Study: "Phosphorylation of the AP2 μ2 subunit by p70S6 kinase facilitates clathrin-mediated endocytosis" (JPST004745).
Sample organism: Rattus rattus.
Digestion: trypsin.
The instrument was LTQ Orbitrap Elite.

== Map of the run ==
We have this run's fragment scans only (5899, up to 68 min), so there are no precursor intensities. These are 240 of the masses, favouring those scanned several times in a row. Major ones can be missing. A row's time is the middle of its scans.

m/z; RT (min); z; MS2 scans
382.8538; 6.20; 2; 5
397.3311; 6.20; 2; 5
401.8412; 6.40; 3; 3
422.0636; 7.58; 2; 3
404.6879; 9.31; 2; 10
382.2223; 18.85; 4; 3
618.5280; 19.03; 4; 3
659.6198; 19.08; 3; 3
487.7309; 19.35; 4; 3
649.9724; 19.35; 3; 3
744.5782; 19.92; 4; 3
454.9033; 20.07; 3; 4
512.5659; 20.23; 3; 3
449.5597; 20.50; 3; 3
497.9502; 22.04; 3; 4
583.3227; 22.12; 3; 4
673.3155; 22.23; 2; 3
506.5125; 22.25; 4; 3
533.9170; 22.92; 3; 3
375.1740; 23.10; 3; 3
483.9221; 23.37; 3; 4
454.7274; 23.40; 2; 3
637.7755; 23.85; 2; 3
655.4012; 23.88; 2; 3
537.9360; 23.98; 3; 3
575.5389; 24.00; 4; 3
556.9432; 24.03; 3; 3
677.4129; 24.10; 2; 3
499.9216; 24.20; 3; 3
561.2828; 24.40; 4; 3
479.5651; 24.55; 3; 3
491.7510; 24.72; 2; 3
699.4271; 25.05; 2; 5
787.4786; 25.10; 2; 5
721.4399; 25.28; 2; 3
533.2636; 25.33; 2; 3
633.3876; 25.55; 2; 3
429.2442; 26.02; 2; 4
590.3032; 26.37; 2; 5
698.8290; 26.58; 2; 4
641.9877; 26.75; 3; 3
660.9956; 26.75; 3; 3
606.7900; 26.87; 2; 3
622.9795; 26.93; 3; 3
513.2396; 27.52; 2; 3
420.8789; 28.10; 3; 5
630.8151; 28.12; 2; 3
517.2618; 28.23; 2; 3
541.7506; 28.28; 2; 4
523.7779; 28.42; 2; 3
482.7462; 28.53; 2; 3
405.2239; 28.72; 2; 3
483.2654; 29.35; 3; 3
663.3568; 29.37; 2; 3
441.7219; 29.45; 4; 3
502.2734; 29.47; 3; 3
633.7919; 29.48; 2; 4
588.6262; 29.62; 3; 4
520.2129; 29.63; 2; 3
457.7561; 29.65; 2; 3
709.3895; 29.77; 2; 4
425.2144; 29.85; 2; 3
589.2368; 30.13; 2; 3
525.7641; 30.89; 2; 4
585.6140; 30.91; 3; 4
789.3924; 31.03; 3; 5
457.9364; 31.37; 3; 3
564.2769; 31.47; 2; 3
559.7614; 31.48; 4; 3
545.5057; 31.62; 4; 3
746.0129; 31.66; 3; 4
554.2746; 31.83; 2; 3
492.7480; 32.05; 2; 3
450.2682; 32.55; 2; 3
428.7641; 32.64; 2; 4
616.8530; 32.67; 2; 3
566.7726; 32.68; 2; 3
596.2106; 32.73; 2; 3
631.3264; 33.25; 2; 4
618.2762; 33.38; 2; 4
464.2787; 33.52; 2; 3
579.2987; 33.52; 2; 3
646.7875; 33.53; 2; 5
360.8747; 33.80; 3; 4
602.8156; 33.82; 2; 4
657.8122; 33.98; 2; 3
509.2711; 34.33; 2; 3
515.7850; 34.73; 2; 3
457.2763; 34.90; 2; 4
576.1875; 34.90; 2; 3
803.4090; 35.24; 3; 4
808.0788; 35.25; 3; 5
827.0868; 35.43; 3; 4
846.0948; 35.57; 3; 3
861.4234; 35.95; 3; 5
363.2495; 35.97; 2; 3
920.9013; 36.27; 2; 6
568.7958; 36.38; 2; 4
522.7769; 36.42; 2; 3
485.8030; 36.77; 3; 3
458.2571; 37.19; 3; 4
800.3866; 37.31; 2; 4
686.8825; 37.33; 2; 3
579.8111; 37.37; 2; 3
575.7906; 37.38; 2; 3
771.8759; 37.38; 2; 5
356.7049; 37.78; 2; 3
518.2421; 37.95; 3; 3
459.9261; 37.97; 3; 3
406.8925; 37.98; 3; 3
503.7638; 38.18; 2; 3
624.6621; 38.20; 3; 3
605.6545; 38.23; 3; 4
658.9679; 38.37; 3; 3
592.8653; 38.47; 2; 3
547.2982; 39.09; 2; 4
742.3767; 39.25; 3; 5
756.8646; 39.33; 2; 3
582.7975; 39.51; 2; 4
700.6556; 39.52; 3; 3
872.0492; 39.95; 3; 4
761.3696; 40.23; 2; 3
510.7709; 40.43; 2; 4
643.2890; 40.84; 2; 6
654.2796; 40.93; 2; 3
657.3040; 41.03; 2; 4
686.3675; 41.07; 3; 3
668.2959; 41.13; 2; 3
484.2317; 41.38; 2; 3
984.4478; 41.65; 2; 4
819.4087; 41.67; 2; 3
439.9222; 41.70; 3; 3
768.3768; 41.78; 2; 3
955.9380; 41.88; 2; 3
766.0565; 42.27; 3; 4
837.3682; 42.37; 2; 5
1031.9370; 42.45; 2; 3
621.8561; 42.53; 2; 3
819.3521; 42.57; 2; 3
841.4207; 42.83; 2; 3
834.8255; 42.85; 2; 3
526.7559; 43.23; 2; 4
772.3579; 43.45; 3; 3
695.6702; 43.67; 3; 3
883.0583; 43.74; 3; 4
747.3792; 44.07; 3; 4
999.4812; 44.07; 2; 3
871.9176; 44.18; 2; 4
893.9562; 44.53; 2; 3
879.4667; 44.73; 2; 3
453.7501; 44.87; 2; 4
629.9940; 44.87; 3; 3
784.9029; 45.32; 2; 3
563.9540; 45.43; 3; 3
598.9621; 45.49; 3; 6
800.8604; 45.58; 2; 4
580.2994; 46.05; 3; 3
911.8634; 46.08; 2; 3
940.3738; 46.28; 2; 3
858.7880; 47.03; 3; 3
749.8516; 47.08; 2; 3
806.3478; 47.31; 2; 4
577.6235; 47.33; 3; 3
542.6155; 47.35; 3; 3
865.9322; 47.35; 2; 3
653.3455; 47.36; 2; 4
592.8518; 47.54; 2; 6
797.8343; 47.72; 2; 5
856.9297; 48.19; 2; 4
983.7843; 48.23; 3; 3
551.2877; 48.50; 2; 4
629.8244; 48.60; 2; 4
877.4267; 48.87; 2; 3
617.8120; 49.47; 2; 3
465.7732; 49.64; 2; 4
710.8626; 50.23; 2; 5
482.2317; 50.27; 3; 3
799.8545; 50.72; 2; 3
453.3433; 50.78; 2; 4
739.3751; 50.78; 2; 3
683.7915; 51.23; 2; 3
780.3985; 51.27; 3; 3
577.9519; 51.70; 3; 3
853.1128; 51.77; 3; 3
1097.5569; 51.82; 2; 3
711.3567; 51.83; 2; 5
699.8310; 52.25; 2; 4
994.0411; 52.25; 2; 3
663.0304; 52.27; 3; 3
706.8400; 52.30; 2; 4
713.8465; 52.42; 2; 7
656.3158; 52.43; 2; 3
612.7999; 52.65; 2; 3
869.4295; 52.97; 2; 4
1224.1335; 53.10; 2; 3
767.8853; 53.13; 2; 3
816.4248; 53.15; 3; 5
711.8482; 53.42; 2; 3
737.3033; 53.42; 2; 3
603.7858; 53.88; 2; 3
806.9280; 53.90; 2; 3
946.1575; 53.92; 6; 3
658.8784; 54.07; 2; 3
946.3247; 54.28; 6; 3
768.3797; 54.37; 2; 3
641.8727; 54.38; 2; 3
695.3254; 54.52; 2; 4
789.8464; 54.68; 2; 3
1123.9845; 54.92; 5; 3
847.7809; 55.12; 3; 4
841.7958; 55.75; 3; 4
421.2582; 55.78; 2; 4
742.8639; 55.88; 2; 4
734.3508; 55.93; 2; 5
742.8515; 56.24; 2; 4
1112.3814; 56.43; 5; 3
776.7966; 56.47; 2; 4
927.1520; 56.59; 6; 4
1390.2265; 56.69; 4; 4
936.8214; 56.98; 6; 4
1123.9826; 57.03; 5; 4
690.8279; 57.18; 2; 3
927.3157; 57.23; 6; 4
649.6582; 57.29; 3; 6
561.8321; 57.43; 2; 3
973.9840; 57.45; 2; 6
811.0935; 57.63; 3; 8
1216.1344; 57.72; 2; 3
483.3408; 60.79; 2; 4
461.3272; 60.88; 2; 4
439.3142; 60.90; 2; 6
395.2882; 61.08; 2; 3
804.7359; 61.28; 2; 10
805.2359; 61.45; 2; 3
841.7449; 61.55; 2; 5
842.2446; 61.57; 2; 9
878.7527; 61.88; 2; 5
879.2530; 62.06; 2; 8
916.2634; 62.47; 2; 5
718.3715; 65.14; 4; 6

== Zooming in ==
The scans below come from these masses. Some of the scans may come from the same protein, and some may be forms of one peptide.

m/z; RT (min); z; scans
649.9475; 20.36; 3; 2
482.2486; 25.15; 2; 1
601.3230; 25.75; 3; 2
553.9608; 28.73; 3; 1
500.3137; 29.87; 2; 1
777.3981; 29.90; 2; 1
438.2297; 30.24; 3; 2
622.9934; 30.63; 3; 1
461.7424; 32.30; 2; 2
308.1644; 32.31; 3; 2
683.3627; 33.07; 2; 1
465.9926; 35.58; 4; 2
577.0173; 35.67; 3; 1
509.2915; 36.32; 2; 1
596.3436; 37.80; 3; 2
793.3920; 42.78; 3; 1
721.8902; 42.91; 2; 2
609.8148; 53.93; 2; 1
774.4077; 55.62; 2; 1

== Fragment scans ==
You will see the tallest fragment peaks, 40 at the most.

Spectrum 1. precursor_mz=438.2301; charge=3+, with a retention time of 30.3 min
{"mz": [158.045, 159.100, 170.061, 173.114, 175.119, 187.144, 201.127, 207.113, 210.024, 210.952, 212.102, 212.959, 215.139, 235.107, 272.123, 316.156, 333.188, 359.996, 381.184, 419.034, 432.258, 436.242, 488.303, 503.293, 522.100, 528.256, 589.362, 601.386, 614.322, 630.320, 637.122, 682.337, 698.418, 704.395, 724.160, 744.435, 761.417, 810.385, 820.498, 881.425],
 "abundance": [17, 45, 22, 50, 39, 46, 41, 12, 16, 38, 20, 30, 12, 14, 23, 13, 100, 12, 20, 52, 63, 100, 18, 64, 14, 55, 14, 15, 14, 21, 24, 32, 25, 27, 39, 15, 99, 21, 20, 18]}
Marked peaks: y1 +R (175.12) | y3 +GT (333.19) | y4 +V (432.26) | y5 +A (503.29) | b3 +SVH(cam) (381.18) | b4 +F (528.26) | b7 +PGQ (810.39) | b8 +A (881.43) | y6-NH3 (614.32)
What it could be:
* SVH(cam)FPGQAVGTR | low
* (cam)-SVHFPGQAVGTR | very low
From: Glutamine--fructose-6-phosphate aminotransferase [isomerizing] 1 (Gfpt1, P82808, Rattus norvegicus), if the peptide is right

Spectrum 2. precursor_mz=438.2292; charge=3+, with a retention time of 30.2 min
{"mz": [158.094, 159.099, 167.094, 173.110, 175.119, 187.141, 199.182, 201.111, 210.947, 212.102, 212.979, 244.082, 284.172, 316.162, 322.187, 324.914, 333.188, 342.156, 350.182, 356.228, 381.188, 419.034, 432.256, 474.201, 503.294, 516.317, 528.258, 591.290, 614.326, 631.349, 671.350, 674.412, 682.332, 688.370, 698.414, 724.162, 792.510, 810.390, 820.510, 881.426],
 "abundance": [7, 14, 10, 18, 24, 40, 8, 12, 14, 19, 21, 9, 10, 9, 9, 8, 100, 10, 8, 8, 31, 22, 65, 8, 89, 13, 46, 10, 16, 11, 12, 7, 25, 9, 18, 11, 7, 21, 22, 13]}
Marked peaks: y1 +R (175.12) | y3 +GT (333.19) | y4 +V (432.26) | y5 +A (503.29) | y6 +Q (631.35) | y7 +G (688.37) | b3 +SVH(cam) (381.19) | b4 +F (528.26) | b6 +PG (682.33) | b7 +Q (810.39) | b8 +A (881.43) | y1-NH3 (158.09) | y3-NH3 (316.16) | y6-NH3 (614.33) | y7-NH3 (671.35) | internal-H(cam)F (342.16)
What it could be:
* SVH(cam)FPGQAVGTR | very low
* (cam)-SVHFPGQAVGTR | very low
From: Glutamine--fructose-6-phosphate aminotransferase [isomerizing] 1 (Gfpt1, P82808, Rattus norvegicus), if the peptide is right

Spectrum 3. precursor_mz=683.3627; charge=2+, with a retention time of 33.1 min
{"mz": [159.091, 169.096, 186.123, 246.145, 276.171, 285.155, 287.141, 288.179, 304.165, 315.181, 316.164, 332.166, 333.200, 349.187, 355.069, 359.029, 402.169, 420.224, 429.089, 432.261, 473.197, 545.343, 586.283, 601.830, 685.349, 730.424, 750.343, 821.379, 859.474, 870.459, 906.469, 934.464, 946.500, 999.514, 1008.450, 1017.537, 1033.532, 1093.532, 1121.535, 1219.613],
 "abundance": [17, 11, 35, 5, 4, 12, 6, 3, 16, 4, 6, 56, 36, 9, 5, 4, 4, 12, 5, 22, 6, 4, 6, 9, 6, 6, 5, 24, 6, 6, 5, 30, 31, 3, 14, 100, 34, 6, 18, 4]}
Marked peaks: y3 +VWK (432.26) | y4 +I (545.34) | y6 +NA (730.42) | y7 +E (859.47) | y8 +S (946.50) | y9 +A (1017.54) | y10++ +K(cam) (601.83) | b2 +YK(cam) (349.19) | b3 +A (420.22) | b6 +SEN (750.34) | b7 +A (821.38) | b8 +I (934.46) | b9 +V (1033.53) | b10 +W (1219.61) | y2-H2O (315.18) | y2-NH3 (316.16) | a8 (906.47) | imm(W) (159.09)
What it could be:
* YK(cam)ASENAIVWK | moderate
From: AP-2 complex subunit mu (Ap2m1, P84092, Rattus norvegicus), if the peptide is right

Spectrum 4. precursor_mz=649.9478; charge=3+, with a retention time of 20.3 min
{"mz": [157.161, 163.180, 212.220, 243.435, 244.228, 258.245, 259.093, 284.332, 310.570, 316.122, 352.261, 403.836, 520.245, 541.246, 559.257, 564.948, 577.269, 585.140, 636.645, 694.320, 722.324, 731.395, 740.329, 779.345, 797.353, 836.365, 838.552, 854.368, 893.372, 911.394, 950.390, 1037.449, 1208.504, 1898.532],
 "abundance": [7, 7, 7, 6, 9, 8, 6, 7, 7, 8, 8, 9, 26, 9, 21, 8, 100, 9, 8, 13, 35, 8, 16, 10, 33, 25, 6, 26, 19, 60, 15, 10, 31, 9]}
Marked peaks: y6 (520.25) | y7 +G (577.27) | y8 +Y (740.33) | y9 +G (797.35) | y10 +G (854.37) | y11 +G (911.39) | b7 (559.26) | b8 +Y (722.32) | b9 +G (779.35) | b10 +G (836.37) | b11 +G (893.37) | b12 +G (950.39) | b13 +S (1037.45) | b16 +GGG (1208.50) | b7-H2O (541.25)
What it could be:
* RGGSGGSYGGGGSGGGYGGGSGSR | very high
From: Keratin, type I cytoskeletal 9 (KRT9, P35527, Homo sapiens) (or a close relative), a common contaminant

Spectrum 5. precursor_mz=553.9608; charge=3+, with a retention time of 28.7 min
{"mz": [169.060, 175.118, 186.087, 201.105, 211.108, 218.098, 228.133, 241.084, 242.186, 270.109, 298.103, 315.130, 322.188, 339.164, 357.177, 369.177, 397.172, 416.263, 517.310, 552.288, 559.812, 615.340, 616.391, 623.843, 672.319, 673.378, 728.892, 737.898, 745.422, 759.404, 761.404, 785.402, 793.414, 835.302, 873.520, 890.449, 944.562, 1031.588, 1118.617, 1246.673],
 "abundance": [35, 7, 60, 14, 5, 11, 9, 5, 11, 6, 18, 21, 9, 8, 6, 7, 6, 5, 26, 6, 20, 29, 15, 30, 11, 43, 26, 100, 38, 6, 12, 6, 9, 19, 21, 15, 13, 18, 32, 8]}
Marked peaks: y1 +R (175.12) | y3 +QL (416.26) | y4 +T (517.31) | y6 +EV (745.42) | y7 +K (873.52) | y8 +A (944.56) | y9 +S (1031.59) | y10 +S (1118.62) | y10++ (559.81) | y11 +Q (1246.67) | y11++ (623.84) | y12++ +V (673.38) | y13++ +E (737.90) | b2 +GQ (186.09) | b3 +E (315.13) | y13-H2O++ (728.89) | y14-NH3++ (793.41) | b2-NH3 (169.06) | b3-NH3 (298.10) | b4-NH3 (397.17) | internal-VQ (228.13) | internal-QEV (357.18)
What it could be:
* GQEVQSSAKEVTQLR | very high
From: Keratin, type I cytoskeletal 9 (KRT9, P35527, Homo sapiens) (or a close relative), a common contaminant

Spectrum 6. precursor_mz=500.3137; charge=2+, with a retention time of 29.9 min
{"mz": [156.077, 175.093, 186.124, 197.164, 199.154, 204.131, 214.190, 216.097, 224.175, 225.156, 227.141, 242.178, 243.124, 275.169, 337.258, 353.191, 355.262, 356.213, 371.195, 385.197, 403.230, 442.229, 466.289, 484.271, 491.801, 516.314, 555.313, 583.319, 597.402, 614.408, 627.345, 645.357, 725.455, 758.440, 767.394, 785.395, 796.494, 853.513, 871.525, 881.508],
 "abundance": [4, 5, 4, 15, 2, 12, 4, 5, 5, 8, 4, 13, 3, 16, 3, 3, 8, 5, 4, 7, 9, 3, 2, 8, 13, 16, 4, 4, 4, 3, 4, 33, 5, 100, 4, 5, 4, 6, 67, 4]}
Marked peaks: y3 +AGK (275.17) | y4 +Q (403.23) | y5 +L (516.31) | y6 +E (645.36) | y7 +L (758.44) | y8 +L (871.53) | b5 (597.40) | b6 +Q (725.46) | b7 +A (796.49) | b8 +G (853.51) | y2-H2O (186.12) | y6-H2O (627.35) | b2-H2O (224.18) | b3-H2O (337.26) | a2 (214.19) | precursor-NH3++ (491.80) | internal-ELQ (371.20) | internal-ELQA (442.23)
What it could be:
* KLLELQAGK | very high
From: Glucosidase 2 subunit beta (Prkcsh, F7EM53, Rattus norvegicus)

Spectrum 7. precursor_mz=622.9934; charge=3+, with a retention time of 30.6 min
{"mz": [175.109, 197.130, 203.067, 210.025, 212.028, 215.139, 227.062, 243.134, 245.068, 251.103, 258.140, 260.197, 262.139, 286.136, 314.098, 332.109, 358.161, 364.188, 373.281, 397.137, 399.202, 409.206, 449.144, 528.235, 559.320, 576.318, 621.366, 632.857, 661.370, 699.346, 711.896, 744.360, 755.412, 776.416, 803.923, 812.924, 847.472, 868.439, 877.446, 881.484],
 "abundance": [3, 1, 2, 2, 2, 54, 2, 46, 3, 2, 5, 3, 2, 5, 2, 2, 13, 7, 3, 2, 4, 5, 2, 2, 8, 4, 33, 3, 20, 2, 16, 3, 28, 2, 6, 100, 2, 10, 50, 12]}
Marked peaks: none made
What it could be: not identified

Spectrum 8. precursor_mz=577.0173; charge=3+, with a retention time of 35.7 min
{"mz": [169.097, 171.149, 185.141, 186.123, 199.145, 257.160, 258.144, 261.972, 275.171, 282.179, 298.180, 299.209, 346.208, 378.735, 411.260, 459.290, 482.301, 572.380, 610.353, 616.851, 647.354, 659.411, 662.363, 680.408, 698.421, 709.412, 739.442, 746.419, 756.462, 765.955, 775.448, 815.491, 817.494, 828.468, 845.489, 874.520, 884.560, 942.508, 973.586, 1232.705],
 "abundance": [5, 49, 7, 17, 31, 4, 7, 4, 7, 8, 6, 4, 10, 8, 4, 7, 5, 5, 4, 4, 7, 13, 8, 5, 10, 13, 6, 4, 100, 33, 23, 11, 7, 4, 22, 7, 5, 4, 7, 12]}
Marked peaks: y2 +QK (275.17) | y3 +A (346.21) | y4 +L (459.29) | y5 +L (572.38) | y6 +S (659.41) | y7 +P (756.46) | y7++ (378.74) | y8 +K (884.56) | y11 +SNF (1232.71) | y11++ (616.85) | y12++ +K(cam) (709.41) | y13++ +I (765.96) | y14++ +V (815.49) | b2 +VV (199.15) | b6 (698.42) | b7 +F (845.49) | b8 +K (973.59) | y2-H2O (257.16) | y2-NH3 (258.14) | y7-NH3 (739.44) | b6-H2O (680.41) | b7-NH3 (828.47) | a2 (171.15) | a7 (817.49) | internal-IK(cam) (299.21) | internal-PSLL (411.26) | internal-PSLLA (482.30) | internal-PSLLAQ (610.35)
What it could be:
* VVIK(cam)SNFKPSLLAQK | high
From: AP-2 complex subunit mu (Ap2m1, P84092, Rattus norvegicus)

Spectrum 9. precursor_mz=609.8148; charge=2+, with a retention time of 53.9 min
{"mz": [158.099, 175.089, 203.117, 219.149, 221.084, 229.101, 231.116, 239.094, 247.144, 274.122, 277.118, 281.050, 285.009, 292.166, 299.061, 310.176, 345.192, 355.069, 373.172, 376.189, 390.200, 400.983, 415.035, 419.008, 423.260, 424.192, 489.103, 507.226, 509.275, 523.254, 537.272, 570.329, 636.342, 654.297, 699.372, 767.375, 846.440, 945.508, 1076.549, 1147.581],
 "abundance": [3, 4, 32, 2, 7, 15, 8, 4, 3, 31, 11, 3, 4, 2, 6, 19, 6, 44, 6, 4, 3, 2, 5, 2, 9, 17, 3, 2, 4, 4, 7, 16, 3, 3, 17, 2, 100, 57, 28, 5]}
Marked peaks: y2 +YK (310.18) | y3 +L (423.26) | y4 +F (570.33) | y5 +E (699.37) | y6 +F (846.44) | y7 +V (945.51) | y8 +M (1076.55) | y9 +A (1147.58) | b3 +AAM (274.12) | y2-H2O (292.17) | internal-VF-CO (219.15) | internal-MV (231.12) | internal-VF (247.14) | internal-FE (277.12) | internal-VFE (376.19) | internal-EFL (390.20) | internal-MVFE (507.23) | internal-VFEF (523.25) | internal-FEFL (537.27)
What it could be:
* AAMVFEFLYK | very high
From: AP-2 complex subunit mu (Ap2m1, P84092, Rattus norvegicus)

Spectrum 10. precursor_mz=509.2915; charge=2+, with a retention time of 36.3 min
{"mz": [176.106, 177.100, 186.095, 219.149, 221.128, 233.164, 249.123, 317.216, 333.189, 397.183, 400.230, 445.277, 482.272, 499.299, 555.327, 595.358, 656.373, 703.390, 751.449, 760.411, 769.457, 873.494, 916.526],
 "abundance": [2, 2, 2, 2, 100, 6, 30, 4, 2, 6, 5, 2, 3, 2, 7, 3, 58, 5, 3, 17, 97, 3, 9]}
Marked peaks: y3 +GIK (317.22) | y4 +Q (445.28) | y6 +T(-h2o)Q (656.37) | y7 +I (769.46) | y8 +F (916.53) | b2 +TF (249.12) | y7-H2O (751.45) | a2 (221.13) | internal-T(-h2o)QQG (397.18)
What it could be:
* TFIT(-h2o)QQGIK | moderate
From: AP-2 complex subunit mu (Ap2m1, P84092, Rattus norvegicus), if the peptide is right

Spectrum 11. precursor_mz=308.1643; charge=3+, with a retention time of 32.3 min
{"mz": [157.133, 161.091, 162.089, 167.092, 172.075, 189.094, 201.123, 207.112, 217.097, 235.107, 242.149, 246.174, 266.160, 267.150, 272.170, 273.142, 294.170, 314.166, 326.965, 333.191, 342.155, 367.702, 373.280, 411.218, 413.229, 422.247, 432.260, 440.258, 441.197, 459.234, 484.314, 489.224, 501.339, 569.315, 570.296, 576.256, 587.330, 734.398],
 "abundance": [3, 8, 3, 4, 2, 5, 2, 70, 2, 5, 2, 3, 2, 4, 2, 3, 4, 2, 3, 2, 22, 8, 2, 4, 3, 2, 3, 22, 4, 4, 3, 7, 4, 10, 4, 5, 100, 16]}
Marked peaks: y3 +H(cam)VK (440.26) | y4 +F (587.33) | y4++ (294.17) | y5 +F (734.40) | y5++ (367.70) | y6++ +S (411.22) | y4-H2O (569.32) | a2 (161.09) | internal-SF-CO (207.11) | internal-SF-H2O (217.10) | internal-SF (235.11) | internal-FH(cam) (342.16) | internal-FFH(cam) (489.22) | internal-SFFH(cam) (576.26)
What it could be:
* TSFFH(cam)VK | moderate
From: AP-2 complex subunit mu (Ap2m1, P84092, Rattus norvegicus), if the peptide is right

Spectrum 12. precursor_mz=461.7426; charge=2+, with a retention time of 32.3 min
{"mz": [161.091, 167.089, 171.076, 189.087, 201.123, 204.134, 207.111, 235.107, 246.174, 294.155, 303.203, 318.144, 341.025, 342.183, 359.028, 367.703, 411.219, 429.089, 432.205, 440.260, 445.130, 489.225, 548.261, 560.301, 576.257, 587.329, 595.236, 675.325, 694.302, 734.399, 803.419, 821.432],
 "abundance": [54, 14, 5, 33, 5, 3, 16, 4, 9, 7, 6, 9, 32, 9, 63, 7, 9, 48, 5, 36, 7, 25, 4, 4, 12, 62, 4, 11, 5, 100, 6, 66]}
Marked peaks: none made
What it could be: no reliable match

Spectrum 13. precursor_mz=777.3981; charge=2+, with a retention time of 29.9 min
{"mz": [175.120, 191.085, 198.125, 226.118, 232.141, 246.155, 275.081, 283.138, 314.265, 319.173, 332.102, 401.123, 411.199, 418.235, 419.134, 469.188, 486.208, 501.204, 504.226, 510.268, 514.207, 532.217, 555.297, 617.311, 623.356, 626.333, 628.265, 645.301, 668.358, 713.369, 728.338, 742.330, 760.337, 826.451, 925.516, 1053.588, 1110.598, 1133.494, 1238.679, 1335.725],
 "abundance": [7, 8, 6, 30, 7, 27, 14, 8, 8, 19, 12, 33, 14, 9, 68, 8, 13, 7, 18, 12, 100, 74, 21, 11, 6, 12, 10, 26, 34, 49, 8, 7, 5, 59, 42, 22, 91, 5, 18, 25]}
Marked peaks: y1 +R (175.12) | y2 +G (232.14) | y3 +S (319.17) | y4 +V (418.24) | y5 +H (555.30) | y6 +A (626.33) | y7 +S (713.37) | y8 +L (826.45) | y9 +V (925.52) | y10 +Q (1053.59) | y11 +G (1110.60) | y12 +Q (1238.68) | y13 +P (1335.73) | y13++ (668.36) | b5 (501.20) | b7 +QV (728.34) | a2 (191.09) | internal-PQ-CO (198.13) | internal-PQ (226.12) | internal-PQG (283.14) | internal-PQGQ (411.20) | internal-PQGQV (510.27)
What it could be:
* MSPQGQVLSAHVSGR | very high
From: AP-2 complex subunit mu (Ap2m1, P84092, Rattus norvegicus)

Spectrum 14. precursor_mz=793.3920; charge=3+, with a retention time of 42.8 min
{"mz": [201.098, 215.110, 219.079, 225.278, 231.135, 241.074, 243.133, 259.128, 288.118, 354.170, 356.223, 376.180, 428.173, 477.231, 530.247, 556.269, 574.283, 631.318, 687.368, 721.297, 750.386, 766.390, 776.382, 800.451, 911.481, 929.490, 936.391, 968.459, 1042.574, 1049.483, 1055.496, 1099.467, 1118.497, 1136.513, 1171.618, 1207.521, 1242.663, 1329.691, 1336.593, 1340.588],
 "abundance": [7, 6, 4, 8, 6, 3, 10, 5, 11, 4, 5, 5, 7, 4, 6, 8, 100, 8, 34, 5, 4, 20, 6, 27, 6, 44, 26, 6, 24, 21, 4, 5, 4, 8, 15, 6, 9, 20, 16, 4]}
Marked peaks: y3 +NDK (376.18) | y4 +T (477.23) | y5 +P (574.28) | y6 +L (687.37) | y7 +L (800.45) | y8 +E (929.49) | y9 +I (1042.57) | y10 +E (1171.62) | y11 +A (1242.66) | y12 +S (1329.69) | b2 +M(ox)A (219.08) | b6 (721.30) | b8 +SQ (936.39) | b9 +I (1049.48) | b10 +S (1136.51) | b11 +A (1207.52) | b12 +E (1336.59) | y5-H2O (556.27) | y8-H2O (911.48) | b5-NH3++ (288.12) | b10-H2O (1118.50) | internal-EI (243.13)
What it could be:
* M(ox)AGMK(cam)ESQISAEIELLPTNDK | low
* M(ox)AGM(cam)KESQISAEIELLPTNDK | very low
* (cam)-M(ox)AGMKESQISAEIELLPTNDK | very low
* M(ox)AGMKE(cam)SQISAEIELLPTNDK | very low
From: AP-2 complex subunit mu (Ap2m1, P84092, Rattus norvegicus), if the peptide is right

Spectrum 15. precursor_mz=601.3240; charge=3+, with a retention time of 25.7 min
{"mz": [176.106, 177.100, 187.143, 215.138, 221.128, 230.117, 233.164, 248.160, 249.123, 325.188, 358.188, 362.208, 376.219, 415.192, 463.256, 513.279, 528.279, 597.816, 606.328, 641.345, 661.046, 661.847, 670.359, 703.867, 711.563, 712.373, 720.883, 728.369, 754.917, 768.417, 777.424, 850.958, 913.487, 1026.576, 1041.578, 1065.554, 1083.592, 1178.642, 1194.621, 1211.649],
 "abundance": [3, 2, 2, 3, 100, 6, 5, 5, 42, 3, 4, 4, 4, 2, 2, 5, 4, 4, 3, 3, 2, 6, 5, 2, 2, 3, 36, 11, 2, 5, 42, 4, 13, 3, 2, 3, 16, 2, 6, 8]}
Marked peaks: y2 +TK (248.16) | y3 +Q (376.22) | y4 +H (513.28) | y6 +SQ (728.37) | y7 +K(cam) (913.49) | y8 +I (1026.58) | y9 +G (1083.59) | y10 +Q (1211.65) | y10++ (606.33) | y11++ +Q (670.36) | y12++ +T (720.88) | y13++ +I (777.42) | y14++ +F (850.96) | b2 +TF (249.12) | b3 +I (362.21) | b4 +T (463.26) | y10-NH3 (1194.62) | y10-NH3++ (597.82) | y11-NH3++ (661.85) | y12-NH3++ (712.37) | y13-H2O++ (768.42) | a2 (221.13) | internal-IT-CO (187.14) | internal-IT (215.14) | internal-TQQG (415.19)
What it could be:
* TFITQQGIK(cam)SQHQTK | high
From: AP-2 complex subunit mu (Ap2m1, P84092, Rattus norvegicus)

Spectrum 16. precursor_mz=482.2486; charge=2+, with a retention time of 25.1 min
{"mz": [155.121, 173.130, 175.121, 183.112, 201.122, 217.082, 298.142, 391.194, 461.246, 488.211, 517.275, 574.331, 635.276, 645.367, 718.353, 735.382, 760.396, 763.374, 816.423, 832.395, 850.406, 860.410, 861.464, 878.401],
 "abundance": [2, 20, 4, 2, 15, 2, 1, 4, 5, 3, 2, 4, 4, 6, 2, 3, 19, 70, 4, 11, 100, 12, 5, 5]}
Marked peaks: y1 +R (175.12) | y3 +SE (391.19) | y4 +D(-h2o) (488.21) | y5 +F (635.28) | y6 +K (763.37) | y7 +S (850.41) | b2 +LS (201.12) | y7-H2O (832.40) | b2-H2O (183.11) | a2 (173.13) | internal-SE (217.08)
What it could be:
* LSKFD(-h2o)SER | moderate
* LSKFDSE(-h2o)R | very low
From: AP-2 complex subunit mu (Ap2m1, P84092, Rattus norvegicus)

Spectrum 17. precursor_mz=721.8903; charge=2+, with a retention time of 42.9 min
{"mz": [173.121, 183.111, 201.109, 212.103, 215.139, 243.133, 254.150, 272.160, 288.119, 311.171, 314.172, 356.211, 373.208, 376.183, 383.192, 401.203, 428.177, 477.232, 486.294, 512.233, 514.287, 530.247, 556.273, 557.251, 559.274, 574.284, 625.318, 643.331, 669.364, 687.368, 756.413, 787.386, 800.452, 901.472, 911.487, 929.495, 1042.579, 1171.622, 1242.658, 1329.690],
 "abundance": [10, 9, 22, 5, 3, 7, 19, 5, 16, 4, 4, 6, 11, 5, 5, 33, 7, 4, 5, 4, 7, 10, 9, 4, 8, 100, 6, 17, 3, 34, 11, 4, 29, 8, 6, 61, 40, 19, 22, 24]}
Marked peaks: y3 +NDK (376.18) | y4 +T (477.23) | y5 +P (574.28) | y6 +L (687.37) | y7 +L (800.45) | y8 +E (929.50) | y9 +I (1042.58) | y10 +E (1171.62) | y11 +A (1242.66) | y12 +S (1329.69) | b3 +ISA (272.16) | b4 +E (401.20) | b5 +I (514.29) | b6 +E (643.33) | b7 +L (756.41) | y5-H2O (556.27) | y5-NH3 (557.25) | y8-H2O (911.49) | b2-H2O (183.11) | b3-H2O (254.15) | b4-H2O (383.19) | b6-H2O (625.32) | a4 (373.21) | a5 (486.29) | internal-EI-CO (215.14) | internal-EI (243.13) | internal-SAE (288.12) | internal-AEI (314.17) | internal-PTND (428.18)
What it could be:
* ISAEIELLPTNDK | very high
From: AP-2 complex subunit mu (Ap2m1, P84092, Rattus norvegicus)

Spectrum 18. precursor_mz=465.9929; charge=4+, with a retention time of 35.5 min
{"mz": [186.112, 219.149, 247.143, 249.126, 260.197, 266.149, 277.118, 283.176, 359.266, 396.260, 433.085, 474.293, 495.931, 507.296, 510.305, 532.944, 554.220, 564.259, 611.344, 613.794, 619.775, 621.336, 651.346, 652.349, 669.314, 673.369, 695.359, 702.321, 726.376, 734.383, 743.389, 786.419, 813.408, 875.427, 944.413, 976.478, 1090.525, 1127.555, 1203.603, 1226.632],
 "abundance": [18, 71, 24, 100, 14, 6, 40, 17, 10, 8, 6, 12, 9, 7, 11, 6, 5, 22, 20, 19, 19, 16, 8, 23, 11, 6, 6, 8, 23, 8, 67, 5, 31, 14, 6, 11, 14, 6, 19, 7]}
Marked peaks: y2 +IK (260.20) | y3 +V (359.27) | y4 +D (474.29) | y5 +H (611.34) | y6 +D (726.38) | y7 +S (813.41) | y8 +Y (976.48) | y9 +N (1090.53) | y10 +L (1203.60) | y12++ +PK(cam) (743.39) | y12+++ (495.93) | b2 +VF (247.14) | y12-H2O++ (734.38) | a2 (219.15) | internal-FE-CO (249.13) | internal-FE (277.12) | internal-PK(cam) (283.18) | internal-PK(cam)L (396.26) | internal-PK(cam)LN (510.31) | internal-PK(cam)LNY (673.37)
What it could be:
* VFEPK(cam)LNYSDHDVIK | moderate
From: AP-2 complex subunit mu (Ap2m1, P84092, Rattus norvegicus), if the peptide is right

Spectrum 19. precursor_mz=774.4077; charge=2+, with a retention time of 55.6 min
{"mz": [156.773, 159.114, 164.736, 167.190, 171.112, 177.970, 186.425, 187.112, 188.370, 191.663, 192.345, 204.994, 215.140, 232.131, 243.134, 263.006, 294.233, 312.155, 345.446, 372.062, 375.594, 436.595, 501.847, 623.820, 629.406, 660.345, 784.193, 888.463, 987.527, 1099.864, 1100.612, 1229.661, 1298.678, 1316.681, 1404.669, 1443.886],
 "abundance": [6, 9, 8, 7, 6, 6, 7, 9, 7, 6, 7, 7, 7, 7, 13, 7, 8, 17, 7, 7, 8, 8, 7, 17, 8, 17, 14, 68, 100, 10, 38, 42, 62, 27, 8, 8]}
Marked peaks: y2 +VN (232.13) | b5 (660.35) | b7 +LD (888.46) | b8 +V (987.53) | b9 +L (1100.61) | b10 +E (1229.66) | b11 +S (1316.68) | b11-H2O (1298.68) | internal-EL-CO (215.14) | internal-EL (243.13)
What it could be:
* RNELFLDVLESVN | very high
From: AP-2 complex subunit mu (Ap2m1, P84092, Rattus norvegicus)

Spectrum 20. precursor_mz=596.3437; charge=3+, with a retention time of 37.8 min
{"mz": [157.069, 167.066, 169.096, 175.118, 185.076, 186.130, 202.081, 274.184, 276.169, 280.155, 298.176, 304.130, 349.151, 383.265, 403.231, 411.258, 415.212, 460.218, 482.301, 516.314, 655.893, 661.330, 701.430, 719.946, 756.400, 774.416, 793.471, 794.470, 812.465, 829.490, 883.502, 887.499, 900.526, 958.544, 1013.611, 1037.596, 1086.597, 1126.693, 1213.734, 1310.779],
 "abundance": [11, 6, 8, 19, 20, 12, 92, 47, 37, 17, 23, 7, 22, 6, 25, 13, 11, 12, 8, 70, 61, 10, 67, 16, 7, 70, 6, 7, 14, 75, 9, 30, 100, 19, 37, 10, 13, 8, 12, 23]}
Marked peaks: y1 +R (175.12) | y2 +V (274.18) | y3 +E (403.23) | y4 +I (516.31) | y5 +K(cam) (701.43) | y6 +Q (829.49) | y7 +A (900.53) | y8 +L (1013.61) | y9 +L (1126.69) | y10 +S (1213.73) | y11 +P (1310.78) | y11++ (655.89) | y12++ +K (719.95) | y13++ +F (793.47) | b2 +SN (202.08) | b3 +F (349.15) | b6 +KPS (661.33) | b7 +L (774.42) | b8 +L (887.50) | b9 +A (958.54) | b10 +Q (1086.60) | y6-NH3 (812.47) | y7-NH3 (883.50) | b4-NH3 (460.22) | b7-H2O (756.40) | internal-FK (276.17) | internal-PSL (298.18) | internal-PSLL (411.26) | internal-PSLLA (482.30)
What it could be:
* SNFKPSLLAQK(cam)IEVR | high
From: AP-2 complex subunit mu (Ap2m1, P84092, Rattus norvegicus)

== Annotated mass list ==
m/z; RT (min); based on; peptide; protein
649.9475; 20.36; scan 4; RGGSGGSYGGGGSGGGYGGGSGSR; KRT9 of Homo sapiens (or a close relative), a contaminant
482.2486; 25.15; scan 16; LSKFD(-h2o)SER (site uncertain); Ap2m1
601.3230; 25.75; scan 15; TFITQQGIK(cam)SQHQTK; Ap2m1
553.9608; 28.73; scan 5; GQEVQSSAKEVTQLR; KRT9 of Homo sapiens (or a close relative), a contaminant
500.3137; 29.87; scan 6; KLLELQAGK; Prkcsh
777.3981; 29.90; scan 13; MSPQGQVLSAHVSGR; Ap2m1
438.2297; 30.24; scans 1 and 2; SVH(cam)FPGQAVGTR (uncertain); Gfpt1, if the peptide is right
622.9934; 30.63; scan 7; not assigned; -
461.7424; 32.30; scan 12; not assigned; -
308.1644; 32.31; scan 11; TSFFH(cam)VK (uncertain); Ap2m1, if the peptide is right
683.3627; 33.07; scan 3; YK(cam)ASENAIVWK (uncertain); Ap2m1, if the peptide is right
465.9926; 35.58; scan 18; VFEPK(cam)LNYSDHDVIK (uncertain); Ap2m1, if the peptide is right
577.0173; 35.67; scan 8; VVIK(cam)SNFKPSLLAQK; Ap2m1
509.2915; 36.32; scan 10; TFIT(-h2o)QQGIK (uncertain); Ap2m1, if the peptide is right
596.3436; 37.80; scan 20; SNFKPSLLAQK(cam)IEVR; Ap2m1
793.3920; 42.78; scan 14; M(ox)AGMK(cam)ESQISAEIELLPTNDK (only a guess); Ap2m1, if the peptide is right
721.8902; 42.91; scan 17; ISAEIELLPTNDK; Ap2m1
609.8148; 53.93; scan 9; AAMVFEFLYK; Ap2m1
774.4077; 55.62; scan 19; RNELFLDVLESVN; Ap2m1

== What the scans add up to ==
- Scans 4 and 5: 2 peptides of Keratin, type I cytoskeletal 9 (KRT9, P35527, Homo sapiens), a common contaminant. These scans cover residues 360-374 and 490-513 of its 623 residues.
- Scans 8, 9, 13, 15, 16, 17, 19 and 20: 8 peptides of AP-2 complex subunit mu (Ap2m1, P84092, Rattus norvegicus). These scans cover residues 75-84, 131-145, 170-182, 185-199, 254-261, 305-323 and 366-378 of its 435 residues. Scans 3, 10, 11, 14 and 18 may belong here too.